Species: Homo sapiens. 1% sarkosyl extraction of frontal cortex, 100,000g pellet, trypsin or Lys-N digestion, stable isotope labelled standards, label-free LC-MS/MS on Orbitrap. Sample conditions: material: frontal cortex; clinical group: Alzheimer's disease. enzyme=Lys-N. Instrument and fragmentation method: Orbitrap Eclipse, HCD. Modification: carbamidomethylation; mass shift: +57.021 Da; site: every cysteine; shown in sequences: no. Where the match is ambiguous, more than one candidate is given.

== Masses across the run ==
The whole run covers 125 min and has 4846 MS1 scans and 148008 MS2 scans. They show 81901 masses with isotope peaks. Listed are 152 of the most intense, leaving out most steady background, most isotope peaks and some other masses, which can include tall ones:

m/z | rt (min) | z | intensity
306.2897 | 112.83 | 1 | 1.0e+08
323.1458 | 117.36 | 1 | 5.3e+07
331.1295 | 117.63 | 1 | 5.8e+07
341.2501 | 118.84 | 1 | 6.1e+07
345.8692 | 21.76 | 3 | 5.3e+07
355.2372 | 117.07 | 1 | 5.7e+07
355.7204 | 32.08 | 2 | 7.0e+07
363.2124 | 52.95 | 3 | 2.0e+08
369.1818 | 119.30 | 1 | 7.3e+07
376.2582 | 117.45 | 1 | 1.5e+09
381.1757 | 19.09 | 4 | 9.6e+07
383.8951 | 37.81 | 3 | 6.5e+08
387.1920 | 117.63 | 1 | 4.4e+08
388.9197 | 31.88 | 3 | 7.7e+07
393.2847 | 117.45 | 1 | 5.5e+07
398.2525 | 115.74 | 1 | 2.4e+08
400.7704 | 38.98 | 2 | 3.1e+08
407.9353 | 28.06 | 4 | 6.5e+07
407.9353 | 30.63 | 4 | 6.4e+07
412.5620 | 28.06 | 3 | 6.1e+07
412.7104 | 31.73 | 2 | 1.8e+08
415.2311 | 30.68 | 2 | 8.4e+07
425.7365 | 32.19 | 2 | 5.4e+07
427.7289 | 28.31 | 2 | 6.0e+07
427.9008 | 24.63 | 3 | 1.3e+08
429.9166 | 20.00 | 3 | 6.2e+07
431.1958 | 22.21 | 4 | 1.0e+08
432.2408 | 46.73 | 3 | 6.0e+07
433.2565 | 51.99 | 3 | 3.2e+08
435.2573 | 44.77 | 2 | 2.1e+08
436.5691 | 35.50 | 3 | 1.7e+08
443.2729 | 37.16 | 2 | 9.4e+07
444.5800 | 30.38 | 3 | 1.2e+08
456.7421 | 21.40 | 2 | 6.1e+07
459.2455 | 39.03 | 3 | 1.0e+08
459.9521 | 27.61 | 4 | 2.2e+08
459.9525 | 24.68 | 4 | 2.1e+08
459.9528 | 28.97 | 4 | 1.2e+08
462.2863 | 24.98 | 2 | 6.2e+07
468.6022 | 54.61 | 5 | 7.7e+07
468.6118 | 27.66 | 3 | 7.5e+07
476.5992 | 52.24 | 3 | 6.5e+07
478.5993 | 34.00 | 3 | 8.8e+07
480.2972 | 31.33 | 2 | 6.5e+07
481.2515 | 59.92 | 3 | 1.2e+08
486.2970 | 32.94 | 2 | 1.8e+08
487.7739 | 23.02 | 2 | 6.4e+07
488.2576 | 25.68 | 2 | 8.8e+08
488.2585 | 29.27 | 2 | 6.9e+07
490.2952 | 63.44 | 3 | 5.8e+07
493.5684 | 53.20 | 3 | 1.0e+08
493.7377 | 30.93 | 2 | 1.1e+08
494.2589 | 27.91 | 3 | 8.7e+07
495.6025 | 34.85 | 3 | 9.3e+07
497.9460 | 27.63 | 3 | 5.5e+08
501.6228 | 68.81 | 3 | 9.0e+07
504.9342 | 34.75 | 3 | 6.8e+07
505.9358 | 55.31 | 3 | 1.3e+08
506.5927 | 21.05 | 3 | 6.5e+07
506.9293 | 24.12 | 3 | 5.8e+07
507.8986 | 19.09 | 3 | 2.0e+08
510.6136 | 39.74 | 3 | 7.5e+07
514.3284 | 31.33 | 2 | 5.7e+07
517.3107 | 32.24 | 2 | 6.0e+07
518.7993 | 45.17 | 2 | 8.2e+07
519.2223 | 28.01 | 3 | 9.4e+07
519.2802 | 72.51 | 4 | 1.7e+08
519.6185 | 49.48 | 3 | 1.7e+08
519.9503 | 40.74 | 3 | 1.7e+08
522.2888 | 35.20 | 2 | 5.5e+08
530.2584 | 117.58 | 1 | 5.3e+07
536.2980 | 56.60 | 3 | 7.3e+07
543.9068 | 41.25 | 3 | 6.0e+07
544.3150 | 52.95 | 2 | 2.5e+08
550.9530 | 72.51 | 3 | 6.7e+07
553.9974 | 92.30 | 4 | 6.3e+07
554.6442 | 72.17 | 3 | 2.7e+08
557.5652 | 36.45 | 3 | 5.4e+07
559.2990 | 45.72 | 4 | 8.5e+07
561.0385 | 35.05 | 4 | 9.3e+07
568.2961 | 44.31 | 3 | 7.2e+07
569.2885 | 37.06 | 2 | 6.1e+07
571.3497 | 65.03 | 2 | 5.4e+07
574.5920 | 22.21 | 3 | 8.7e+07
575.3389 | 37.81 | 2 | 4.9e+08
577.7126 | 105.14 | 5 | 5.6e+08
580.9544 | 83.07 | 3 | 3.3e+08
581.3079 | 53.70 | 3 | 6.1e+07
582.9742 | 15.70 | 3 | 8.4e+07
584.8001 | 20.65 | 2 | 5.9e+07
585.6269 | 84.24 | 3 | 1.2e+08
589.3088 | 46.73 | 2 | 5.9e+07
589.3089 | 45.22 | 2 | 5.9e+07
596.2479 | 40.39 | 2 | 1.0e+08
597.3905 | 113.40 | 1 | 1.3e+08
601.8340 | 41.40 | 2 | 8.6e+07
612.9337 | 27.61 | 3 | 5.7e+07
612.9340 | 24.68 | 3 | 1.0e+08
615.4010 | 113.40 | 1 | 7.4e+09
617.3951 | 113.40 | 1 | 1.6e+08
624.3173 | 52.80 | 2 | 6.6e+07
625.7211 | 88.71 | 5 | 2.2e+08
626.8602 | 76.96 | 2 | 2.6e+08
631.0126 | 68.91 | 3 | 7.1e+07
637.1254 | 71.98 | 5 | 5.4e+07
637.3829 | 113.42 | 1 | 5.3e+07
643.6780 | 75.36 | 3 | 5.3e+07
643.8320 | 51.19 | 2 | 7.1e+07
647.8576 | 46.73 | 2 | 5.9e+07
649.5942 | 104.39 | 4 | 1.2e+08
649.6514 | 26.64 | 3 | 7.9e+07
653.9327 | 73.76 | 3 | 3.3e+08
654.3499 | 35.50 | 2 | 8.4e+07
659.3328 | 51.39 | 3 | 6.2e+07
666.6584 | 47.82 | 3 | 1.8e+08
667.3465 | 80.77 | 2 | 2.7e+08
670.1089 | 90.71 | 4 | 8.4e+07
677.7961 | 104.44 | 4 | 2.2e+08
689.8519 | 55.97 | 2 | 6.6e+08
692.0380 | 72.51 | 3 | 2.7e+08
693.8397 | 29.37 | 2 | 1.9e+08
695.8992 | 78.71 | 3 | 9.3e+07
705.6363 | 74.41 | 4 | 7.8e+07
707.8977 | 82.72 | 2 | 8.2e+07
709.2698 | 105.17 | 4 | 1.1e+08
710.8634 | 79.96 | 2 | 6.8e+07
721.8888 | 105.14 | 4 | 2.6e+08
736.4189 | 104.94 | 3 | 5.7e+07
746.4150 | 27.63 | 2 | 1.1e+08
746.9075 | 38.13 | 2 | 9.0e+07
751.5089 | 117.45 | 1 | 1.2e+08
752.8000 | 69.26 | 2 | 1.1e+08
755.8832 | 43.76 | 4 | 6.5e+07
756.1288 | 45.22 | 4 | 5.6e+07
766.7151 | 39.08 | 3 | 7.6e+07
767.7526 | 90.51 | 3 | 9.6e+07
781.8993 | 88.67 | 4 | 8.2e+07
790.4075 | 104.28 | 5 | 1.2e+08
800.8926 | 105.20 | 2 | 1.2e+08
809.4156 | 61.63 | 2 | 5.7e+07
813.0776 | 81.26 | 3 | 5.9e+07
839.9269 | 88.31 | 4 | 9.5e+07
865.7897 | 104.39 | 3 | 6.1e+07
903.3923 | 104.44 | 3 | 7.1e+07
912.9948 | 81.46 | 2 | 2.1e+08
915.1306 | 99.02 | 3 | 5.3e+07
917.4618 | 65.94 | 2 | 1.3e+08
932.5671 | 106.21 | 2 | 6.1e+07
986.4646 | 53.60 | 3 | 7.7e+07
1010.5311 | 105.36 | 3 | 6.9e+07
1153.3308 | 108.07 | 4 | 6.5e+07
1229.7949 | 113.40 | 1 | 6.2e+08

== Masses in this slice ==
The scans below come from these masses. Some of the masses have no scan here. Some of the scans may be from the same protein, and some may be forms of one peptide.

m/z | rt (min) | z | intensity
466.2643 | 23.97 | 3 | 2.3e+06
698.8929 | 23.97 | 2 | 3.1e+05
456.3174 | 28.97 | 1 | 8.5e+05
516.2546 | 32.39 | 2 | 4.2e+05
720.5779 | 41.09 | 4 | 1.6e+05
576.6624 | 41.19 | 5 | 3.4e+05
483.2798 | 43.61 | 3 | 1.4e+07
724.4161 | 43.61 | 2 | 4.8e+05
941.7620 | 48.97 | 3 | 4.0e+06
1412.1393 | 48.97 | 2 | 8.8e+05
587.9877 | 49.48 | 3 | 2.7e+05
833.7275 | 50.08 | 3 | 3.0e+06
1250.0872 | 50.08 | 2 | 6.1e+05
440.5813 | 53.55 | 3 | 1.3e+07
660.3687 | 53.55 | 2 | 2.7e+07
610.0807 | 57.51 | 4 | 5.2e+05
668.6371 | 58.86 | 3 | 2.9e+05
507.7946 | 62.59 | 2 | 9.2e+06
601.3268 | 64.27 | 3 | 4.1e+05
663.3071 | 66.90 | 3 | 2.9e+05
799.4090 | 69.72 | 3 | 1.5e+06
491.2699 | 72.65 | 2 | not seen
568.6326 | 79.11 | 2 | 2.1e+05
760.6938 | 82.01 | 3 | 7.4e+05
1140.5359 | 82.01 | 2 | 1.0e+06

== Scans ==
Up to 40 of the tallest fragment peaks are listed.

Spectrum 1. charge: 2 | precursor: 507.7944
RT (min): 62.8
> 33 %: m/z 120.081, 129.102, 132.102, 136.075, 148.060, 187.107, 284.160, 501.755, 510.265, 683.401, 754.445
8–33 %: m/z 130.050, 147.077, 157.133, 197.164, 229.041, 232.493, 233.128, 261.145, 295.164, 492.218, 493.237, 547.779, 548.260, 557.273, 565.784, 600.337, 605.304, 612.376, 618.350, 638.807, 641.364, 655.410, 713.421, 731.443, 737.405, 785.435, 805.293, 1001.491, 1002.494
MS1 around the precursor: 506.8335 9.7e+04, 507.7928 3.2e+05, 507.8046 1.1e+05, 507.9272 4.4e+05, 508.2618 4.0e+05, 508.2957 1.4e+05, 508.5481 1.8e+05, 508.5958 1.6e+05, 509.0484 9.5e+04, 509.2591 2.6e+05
Top hit: KQEILAALE (near certain, 98%)
Peak annotations: y1 at 148.06, b7 at 754.45, b6 at 683.40, y1-H2O at 130.05, y2 at 261.15, b5 at 612.38, b7-NH3 at 737.41, a6 at 655.41

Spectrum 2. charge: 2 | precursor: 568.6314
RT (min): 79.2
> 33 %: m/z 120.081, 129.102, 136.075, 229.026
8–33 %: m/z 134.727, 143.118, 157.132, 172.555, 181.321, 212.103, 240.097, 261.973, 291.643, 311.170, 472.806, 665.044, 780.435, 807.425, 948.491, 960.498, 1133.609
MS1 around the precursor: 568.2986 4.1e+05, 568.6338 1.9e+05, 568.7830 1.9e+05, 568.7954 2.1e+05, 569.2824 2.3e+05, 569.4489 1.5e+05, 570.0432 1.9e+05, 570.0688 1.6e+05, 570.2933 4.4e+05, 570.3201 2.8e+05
Top hit: none found

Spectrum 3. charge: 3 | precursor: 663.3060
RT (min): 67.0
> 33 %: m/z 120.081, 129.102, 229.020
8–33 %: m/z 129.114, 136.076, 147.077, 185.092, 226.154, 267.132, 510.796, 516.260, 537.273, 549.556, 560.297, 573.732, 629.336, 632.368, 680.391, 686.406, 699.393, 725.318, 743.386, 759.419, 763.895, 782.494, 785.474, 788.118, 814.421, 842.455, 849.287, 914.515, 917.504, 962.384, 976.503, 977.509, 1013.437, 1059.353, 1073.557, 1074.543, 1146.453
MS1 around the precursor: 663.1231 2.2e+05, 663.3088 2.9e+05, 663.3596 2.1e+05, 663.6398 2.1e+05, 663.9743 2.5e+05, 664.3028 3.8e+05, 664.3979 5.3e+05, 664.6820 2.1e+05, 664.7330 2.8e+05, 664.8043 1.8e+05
Top hit: KQCVINVPSLCGMDHTE (very likely, 90%)
Peak annotations: b2-H2O++ at 120.08, b6 at 743.39, b7 at 842.46, y10 at 1146.45, y10++ at 573.73, y7 at 849.29, b4 at 516.26

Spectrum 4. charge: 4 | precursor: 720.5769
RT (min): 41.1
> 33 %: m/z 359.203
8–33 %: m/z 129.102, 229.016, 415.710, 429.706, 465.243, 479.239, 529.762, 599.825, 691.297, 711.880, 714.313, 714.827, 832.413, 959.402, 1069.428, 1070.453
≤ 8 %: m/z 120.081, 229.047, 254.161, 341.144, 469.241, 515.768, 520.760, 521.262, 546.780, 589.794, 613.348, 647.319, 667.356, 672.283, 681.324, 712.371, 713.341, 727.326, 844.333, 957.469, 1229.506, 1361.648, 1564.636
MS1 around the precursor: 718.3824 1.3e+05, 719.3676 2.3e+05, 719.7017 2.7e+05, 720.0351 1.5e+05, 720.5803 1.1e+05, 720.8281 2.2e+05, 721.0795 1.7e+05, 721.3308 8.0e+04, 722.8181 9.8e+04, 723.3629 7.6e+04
Top hit: KRCHEFVTFSCPGADKGPDTDDPRS (very likely, 90%)
Peak annotations: y3 at 359.20, b7++ at 479.24, b8++ at 529.76, b6++ at 429.71, y9 at 959.40, b7 at 957.47, PGAD internal at 341.14, PGADK internal at 469.24, PR internal at 254.16, b8-H2O++ isotope at 521.26, b8-H2O++ at 520.76, Imm-F at 120.08

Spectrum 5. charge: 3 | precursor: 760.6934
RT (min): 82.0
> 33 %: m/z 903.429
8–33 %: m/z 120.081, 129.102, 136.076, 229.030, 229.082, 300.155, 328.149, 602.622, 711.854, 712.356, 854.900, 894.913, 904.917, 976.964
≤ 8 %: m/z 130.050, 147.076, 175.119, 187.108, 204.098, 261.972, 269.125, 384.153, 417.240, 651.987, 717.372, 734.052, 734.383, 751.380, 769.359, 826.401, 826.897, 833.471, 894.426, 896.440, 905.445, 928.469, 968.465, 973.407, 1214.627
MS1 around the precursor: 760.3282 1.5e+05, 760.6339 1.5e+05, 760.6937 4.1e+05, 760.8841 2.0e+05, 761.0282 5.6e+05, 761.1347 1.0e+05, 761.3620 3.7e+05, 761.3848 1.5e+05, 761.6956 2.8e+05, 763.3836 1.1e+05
Top hit: (ac)-ADVFPGNDSTASQDVANRFAR (very likely, 90%)
Peak annotations: y17++ at 903.43, y18++ at 976.96, b3 at 328.15, Imm-F at 120.08, y13++ isotope at 712.36, y13++ at 711.85, a3 at 300.16, y16++ at 854.90, y17-NH3++ at 894.91, b2 at 229.08, y7 at 833.47, y18-NH3++ at 968.47, y1 at 175.12, y15++ isotope at 826.90, y17-H2O++ at 894.43, y15++ at 826.40, y6-NH3 at 717.37, y7++ at 417.24, PGND internal at 384.15, y14++ at 769.36, PGN internal at 269.13

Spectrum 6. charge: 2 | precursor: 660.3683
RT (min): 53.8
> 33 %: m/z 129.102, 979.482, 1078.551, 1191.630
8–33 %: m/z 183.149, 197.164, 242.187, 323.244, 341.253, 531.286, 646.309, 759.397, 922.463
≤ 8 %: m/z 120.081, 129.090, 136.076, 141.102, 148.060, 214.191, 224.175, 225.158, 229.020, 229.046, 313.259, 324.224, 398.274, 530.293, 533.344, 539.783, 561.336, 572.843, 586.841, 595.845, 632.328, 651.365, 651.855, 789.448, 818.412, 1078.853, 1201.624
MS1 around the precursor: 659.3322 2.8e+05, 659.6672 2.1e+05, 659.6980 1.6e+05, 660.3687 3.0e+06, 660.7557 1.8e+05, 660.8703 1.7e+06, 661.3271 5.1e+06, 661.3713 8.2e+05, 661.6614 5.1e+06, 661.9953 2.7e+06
Top hit: KLVGYLDRNLE (near certain, 99%)
Peak annotations: y9 at 1078.55, y8 at 979.48, y10 at 1191.63, y6 at 759.40, y7 at 922.46, y4 at 531.29, b2 at 242.19, b3 at 341.25, b3-H2O at 323.24, y5 at 646.31, precursor-NH3++ at 651.86, b2-H2O at 224.18, b10++ at 586.84, b2-NH3 at 225.16, precursor-H2O++ at 651.37, a3 at 313.26, a2 at 214.19, b4 at 398.27, b5 at 561.34, b9++ at 530.29, y1 at 148.06, b3-NH3 at 324.22, y9++ at 539.78, Imm-Y at 136.08, a5 at 533.34, b7 at 789.45

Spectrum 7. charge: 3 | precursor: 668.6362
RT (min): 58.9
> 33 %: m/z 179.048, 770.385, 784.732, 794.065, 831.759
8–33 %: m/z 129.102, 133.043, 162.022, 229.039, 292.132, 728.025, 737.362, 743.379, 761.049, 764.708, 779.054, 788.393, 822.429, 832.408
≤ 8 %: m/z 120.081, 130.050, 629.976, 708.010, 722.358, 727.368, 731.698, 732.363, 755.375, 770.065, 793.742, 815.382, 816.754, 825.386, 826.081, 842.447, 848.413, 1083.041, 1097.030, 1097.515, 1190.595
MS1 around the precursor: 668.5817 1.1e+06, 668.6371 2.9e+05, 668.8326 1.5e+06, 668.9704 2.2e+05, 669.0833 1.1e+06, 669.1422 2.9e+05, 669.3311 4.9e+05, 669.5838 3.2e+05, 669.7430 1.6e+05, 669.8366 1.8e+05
Top hit: KQCVINVPSLCGM(ox)DHTE (toss-up, 60%)
Peak annotations: Imm-C(cam) at 133.04, b6 at 743.38, b7 at 842.45, y1-H2O at 130.05, b2-H2O++ at 120.08

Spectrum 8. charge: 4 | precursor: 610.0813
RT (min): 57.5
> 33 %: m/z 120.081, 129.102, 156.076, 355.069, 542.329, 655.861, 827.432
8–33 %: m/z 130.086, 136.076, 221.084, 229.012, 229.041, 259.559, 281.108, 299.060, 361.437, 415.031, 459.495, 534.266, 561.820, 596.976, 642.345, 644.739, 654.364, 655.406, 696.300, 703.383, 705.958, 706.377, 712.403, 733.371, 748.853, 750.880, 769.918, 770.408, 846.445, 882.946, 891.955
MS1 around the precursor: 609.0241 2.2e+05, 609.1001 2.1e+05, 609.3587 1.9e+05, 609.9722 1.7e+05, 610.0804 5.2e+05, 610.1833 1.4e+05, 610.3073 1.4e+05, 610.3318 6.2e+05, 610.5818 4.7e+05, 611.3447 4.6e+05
Top hit: KQVSVLEDDLSQTRAIKEQLH (very likely, 90%)
Peak annotations: b5 at 542.33, y14++ at 827.43, y11++ at 655.86, y1 at 156.08, b2-H2O++ at 120.08, y12++ at 712.40, y15++ at 891.96, y13++ at 769.92, y20+++ at 770.41, y15-H2O++ at 882.95, b6 at 655.41, y5 at 654.36

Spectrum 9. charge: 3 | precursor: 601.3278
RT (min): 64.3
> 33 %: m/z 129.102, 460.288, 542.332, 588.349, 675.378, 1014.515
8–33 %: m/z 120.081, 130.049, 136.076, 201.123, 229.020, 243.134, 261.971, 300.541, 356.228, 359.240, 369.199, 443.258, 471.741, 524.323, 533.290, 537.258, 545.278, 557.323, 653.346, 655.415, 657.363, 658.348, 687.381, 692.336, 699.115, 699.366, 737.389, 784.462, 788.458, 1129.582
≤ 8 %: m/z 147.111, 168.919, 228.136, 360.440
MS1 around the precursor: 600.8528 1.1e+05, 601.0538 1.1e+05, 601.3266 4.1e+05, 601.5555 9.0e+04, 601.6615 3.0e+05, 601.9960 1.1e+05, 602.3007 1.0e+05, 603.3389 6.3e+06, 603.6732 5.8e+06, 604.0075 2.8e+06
Top hit: KQVSVLEDDLSQTRAI (near certain, 99%)
Peak annotations: y6 at 675.38, b9 at 1014.52, y4 at 460.29, b5 at 542.33, y5 at 588.35, b2-H2O++ at 120.08, b6 at 655.42, y3 at 359.24, y7 at 788.46, b3 at 356.23, LS internal at 201.12, y6-NH3 at 658.35, b7 at 784.46, y6-H2O at 657.36, b5-H2O at 524.32, LE internal at 243.13, b4 at 443.26, QV internal at 228.14

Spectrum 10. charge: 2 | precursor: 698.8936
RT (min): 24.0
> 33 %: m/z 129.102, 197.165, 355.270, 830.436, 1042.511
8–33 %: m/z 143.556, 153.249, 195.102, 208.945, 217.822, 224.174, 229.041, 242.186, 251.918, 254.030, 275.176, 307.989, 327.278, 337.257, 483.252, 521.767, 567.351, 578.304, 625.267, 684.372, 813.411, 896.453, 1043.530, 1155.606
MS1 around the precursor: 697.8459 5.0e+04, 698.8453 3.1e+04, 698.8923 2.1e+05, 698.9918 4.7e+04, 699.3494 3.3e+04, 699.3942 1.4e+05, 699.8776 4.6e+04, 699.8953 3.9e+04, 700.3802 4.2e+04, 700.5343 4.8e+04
Top hit: KLIPDPKNESKQ (very likely, 90%)
Peak annotations: y9 at 1042.51, y7 at 830.44, b3 at 355.27, b3-H2O at 337.26, PKNESK internal at 684.37, b5 at 567.35, y10 at 1155.61, b2 at 242.19, a3 at 327.28, y10++ at 578.30, y7-NH3 at 813.41, b2-H2O at 224.17, y9++ at 521.77

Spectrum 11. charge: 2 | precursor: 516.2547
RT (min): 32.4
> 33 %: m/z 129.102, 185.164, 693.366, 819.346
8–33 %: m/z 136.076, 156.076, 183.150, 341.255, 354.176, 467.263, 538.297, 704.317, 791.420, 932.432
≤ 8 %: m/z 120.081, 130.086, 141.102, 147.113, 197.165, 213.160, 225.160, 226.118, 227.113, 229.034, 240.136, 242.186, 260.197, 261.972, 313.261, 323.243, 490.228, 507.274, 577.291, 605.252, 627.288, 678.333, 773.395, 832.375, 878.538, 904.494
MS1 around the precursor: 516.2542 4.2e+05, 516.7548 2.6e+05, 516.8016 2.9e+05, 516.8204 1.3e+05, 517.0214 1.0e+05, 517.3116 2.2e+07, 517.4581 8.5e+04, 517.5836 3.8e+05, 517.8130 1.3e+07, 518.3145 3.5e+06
Top hit: VIDVDRGEE (near certain, 99%)
Peak annotations: y7 at 819.35, a2 at 185.16, y6 at 704.32, y8 at 932.43, b2 at 213.16, y5 at 605.25, y4 at 490.23

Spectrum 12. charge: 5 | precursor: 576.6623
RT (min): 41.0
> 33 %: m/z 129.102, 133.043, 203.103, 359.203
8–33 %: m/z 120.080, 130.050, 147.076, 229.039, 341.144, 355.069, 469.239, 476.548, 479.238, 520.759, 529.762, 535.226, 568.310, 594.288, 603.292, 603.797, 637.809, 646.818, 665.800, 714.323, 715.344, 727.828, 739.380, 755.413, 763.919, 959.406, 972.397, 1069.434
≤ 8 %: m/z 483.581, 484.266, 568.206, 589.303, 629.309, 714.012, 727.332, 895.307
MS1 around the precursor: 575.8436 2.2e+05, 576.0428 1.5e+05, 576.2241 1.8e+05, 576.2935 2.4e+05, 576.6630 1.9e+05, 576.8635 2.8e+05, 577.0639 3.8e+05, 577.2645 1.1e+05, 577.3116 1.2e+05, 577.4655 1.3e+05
The same neutral mass as scan 4, in a different charge state and at about the same time. Shared peaks include scan 4's b7++, b8++, y3 and y9.
Top hit: KRCHEFVTFSCPGADKGPDTDDPRS (very likely, 90%)
Peak annotations: y3 at 359.20, Imm-C(cam) at 133.04, b8++ at 529.76, b10-H2O++ at 637.81, y14++ at 714.32, Imm-F at 120.08, b10++ at 646.82, y9 at 959.41, b9++ isotope at 603.80, b9++ at 603.29, b8-H2O++ at 520.76, y14+++ at 476.55, y13++ at 665.80, PGADK internal at 469.24, b9-H2O++ at 594.29, b7++ at 479.24, PGAD internal at 341.14

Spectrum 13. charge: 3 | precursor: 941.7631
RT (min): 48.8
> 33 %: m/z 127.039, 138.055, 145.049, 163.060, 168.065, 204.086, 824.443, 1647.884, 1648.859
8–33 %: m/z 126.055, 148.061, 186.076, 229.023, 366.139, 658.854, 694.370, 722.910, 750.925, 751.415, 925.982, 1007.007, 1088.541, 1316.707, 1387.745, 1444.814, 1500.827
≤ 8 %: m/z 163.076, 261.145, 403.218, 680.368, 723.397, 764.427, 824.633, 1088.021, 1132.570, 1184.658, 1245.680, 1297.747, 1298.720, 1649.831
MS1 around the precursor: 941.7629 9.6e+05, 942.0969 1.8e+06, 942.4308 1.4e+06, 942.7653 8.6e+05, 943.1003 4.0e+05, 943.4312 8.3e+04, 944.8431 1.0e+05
Top hit: KN(HexNAc2Hex6)STKQEILAALE (very likely, 90%)
Peak annotations: oxonium HexNAc at 204.09, Y1++ at 824.44, Y1 at 1647.88, oxonium HexNAc fragment at 138.06, oxonium HexNAc-2H2O at 168.07, Y2++ at 925.98, Y3++ at 1007.01, oxonium HexNAc-H2O at 186.08, oxonium HexHexNAc at 366.14, Y0 at 1444.81, y12 at 1316.71, Y0++ at 722.91, y12++ at 658.85, y1 at 148.06, y2 at 261.15, y4 at 403.22, b12 at 1297.75, Y4++ at 1088.02, b11 at 1184.66

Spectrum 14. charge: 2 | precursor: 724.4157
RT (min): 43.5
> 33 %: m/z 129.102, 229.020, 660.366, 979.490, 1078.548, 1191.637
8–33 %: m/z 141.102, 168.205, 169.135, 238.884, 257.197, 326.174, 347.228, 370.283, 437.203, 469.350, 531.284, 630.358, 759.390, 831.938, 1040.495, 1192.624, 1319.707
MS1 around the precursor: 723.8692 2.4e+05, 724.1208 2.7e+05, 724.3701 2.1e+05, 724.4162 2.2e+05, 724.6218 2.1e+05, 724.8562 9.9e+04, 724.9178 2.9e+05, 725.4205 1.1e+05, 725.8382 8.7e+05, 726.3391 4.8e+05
Relative to scan 6, the neutral mass is about 128.09 Da heavier. Recurring here: that scan's y4, y6, y8, y9 and y10. Moved by the same mass: that scan's b2 to 370.28 (b3 here), b3 to 469.35 (b4 here).
Top hit: KKLVGYLDRNLE (near certain, 99%)
Peak annotations: y10 at 1191.64, y9 at 1078.55, y8 at 979.49, y11++ at 660.37, y11 at 1319.71, y4 at 531.28, b3 at 370.28, b2 at 257.20, b4 at 469.35, y6 at 759.39

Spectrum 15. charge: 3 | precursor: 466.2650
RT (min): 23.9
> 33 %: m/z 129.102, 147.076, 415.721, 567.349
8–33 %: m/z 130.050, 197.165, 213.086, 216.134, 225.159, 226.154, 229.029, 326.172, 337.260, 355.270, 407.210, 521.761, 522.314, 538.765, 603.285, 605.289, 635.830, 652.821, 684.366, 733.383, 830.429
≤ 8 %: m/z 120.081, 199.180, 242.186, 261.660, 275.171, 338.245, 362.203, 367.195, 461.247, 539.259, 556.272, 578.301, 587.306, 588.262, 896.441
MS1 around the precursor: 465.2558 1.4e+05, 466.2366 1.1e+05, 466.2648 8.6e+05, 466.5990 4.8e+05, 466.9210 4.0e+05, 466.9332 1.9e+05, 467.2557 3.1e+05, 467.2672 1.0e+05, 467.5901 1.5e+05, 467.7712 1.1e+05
The same neutral mass as scan 10, in a different charge state and at about the same time. The peaks in common include that scan's b2, b3, b5, y7, y9++ and y10++.
Top hit: KLIPDPKNESKQ (near certain, 99%)
Peak annotations: y7++ at 415.72, y1 at 147.08, b5 at 567.35, b3 at 355.27, y5 at 605.29, y1-NH3 at 130.05, PKNESK internal at 684.37, y6 at 733.38, y9++ at 521.76, PK internal at 226.15, y7-NH3++ at 407.21, PD internal at 213.09, y7 at 830.43, b2-NH3 at 225.16, SK internal at 216.13, b3-H2O at 337.26, IPD internal at 326.17, y2 at 275.17, b3-NH3 at 338.25, PKNES internal at 556.27, y3 at 362.20, b2 at 242.19, y10++ at 578.30, y6++ at 367.20, y5-NH3 at 588.26

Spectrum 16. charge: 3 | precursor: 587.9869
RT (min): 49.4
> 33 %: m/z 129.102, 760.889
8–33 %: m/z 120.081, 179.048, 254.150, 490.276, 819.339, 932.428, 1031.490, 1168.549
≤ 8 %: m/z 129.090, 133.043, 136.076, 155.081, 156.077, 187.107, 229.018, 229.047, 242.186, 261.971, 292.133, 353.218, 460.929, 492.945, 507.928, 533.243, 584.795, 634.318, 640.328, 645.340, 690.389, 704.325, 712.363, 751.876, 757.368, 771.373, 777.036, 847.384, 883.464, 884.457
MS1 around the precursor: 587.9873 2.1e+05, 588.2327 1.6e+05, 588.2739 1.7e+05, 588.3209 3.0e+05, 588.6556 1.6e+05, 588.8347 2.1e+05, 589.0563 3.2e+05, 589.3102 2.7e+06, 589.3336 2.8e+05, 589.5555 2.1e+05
Against scan 11, the neutral mass is about 730.44 Da heavier. Recurring here: that scan's y6, y7 and y8.
Top hit: LKPGVVHVIDVDRGEE (near certain, 99%)
Peak annotations: y14++ at 760.89, y8 at 932.43, y9 at 1031.49, y7 at 819.34, y10 at 1168.55, PGVVH internal at 490.28, PGV internal at 254.15, b2 at 242.19, y6 at 704.33, y13++ at 712.36, PGVV internal at 353.22, y14-H2O++ at 751.88, y11++ at 634.32

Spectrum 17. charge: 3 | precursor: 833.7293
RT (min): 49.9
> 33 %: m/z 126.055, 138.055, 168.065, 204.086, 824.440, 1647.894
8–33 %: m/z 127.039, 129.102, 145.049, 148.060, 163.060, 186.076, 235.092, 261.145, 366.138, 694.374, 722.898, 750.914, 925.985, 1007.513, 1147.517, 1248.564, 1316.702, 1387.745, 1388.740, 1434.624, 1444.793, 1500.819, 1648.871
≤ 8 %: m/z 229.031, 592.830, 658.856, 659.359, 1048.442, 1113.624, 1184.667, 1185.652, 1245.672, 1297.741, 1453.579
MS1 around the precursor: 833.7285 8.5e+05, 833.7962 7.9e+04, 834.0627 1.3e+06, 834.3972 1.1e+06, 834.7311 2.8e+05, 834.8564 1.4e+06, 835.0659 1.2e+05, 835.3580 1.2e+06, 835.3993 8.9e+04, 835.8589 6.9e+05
Top hit: KN(HexNAc2Hex4)STKQEILAALE (very likely, 90%)
Peak annotations: oxonium HexNAc at 204.09, Y1++ at 824.44, oxonium HexNAc fragment at 138.06, oxonium HexNAc-2H2O at 168.07, Y1 at 1647.89, oxonium HexNAc-H2O at 186.08, oxonium HexHexNAc at 366.14, y1 at 148.06, Y2++ at 925.99, Y0++ at 722.90, Y0 at 1444.79, y2 at 261.15, y12 at 1316.70, y12++ isotope at 659.36, y12++ at 658.86, b11 at 1184.67, b10 at 1113.62, b12 at 1297.74, b11++ at 592.83

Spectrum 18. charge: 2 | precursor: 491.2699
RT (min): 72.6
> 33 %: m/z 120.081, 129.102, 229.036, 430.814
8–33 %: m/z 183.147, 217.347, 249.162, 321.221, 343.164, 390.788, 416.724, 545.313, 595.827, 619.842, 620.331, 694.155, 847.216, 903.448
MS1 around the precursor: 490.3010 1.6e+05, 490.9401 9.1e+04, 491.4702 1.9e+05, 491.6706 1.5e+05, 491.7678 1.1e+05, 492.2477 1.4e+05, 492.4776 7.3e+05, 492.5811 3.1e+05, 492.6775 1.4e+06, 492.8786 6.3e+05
Top hit: not identified

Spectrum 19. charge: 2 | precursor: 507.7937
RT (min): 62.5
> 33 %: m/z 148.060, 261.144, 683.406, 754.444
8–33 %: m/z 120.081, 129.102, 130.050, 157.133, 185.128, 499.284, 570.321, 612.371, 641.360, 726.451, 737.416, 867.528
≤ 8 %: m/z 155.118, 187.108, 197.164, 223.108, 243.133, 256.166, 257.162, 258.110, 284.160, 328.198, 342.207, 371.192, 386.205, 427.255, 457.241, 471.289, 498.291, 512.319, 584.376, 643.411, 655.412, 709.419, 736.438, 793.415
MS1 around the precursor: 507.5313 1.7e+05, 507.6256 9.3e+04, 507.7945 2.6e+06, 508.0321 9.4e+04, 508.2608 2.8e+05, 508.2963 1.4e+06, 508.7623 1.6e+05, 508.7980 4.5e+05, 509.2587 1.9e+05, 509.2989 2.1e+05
The same precursor as scan 1 and at about the same time. The peaks in common include that scan's b5, b6, b7, y1 and y2.
Top hit: KQEILAALE (near certain, 99%)
Peak annotations: b7 at 754.44, y1 at 148.06, b6 at 683.41, y2 at 261.14, b5 at 612.37, y1-H2O at 130.05, a7 at 726.45, b4 at 499.28, LA-CO internal at 157.13, LA internal at 185.13, b8 at 867.53, b7-NH3 at 737.42, a6 at 655.41, y5-H2O at 498.29, b7-H2O at 736.44, QEI internal at 371.19, LAA internal at 256.17, a4 at 471.29, b6++ at 342.21, EILA internal at 427.26, b3 at 386.21, a5 at 584.38, y2-H2O at 243.13, b2 at 257.16, QE internal at 258.11

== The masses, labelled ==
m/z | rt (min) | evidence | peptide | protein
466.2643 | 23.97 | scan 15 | KLIPDPKNESKQ | PRKCA
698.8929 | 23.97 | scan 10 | KLIPDPKNESKQ | PRKCA
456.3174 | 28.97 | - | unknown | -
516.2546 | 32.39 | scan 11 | VIDVDRGEE | AQP4
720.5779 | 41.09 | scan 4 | KRCHEFVTFSCPGADKGPDTDDPRS | PRKCA
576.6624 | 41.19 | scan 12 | KRCHEFVTFSCPGADKGPDTDDPRS | PRKCA
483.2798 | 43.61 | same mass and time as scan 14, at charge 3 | KKLVGYLDRNLE | PSAP
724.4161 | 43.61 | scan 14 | KKLVGYLDRNLE | PSAP
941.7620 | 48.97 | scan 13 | KN(HexNAc2Hex6)STKQEILAALE | PSAP
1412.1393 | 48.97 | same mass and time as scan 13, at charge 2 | KN(HexNAc2Hex6)STKQEILAALE | PSAP
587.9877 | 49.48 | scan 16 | LKPGVVHVIDVDRGEE | AQP4
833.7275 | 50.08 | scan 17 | KN(HexNAc2Hex4)STKQEILAALE | PSAP
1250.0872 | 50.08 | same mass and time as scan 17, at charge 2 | KN(HexNAc2Hex4)STKQEILAALE | PSAP
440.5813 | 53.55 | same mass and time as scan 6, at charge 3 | KLVGYLDRNLE | PSAP
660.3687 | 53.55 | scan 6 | KLVGYLDRNLE | PSAP
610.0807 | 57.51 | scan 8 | KQVSVLEDDLSQTRAIKEQLH | NDEL1
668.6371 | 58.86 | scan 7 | KQCVINVPSLCGM(ox)DHTE (uncertain) | PRKCA, if the peptide is right
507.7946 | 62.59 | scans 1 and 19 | KQEILAALE | PSAP
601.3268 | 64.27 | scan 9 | KQVSVLEDDLSQTRAI | NDEL1
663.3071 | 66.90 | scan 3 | KQCVINVPSLCGMDHTE | PRKCA
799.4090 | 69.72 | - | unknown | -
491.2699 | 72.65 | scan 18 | unknown | -
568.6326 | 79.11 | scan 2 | unknown | -
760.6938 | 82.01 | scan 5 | (ac)-ADVFPGNDSTASQDVANRFAR | PRKCA
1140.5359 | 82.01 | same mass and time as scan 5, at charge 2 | (ac)-ADVFPGNDSTASQDVANRFAR | PRKCA

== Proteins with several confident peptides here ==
- Scans 1, 6, 13, 14, 17 and 19: 4 peptides of Prosaposin (PSAP, P07602). These scans cover residues 413-437 of its 524 residues.
- Scans 3, 4, 5, 10, 12 and 15: 4 peptides of Protein kinase C alpha type (PRKCA, P17252). These scans cover residues 2-22, 76-100, 141-157 and 199-210 of its 672 residues. Scan 7 may belong here too.
- Scans 8 and 9: 2 peptides of Nuclear distribution protein nudE-like 1 (NDEL1, Q9GZM8). These scans cover residues 92-112 of its 345 residues.
- Scans 11 and 16: 2 peptides of Aquaporin-4 (AQP4, P55087). These scans cover residues 294-309 of its 323 residues.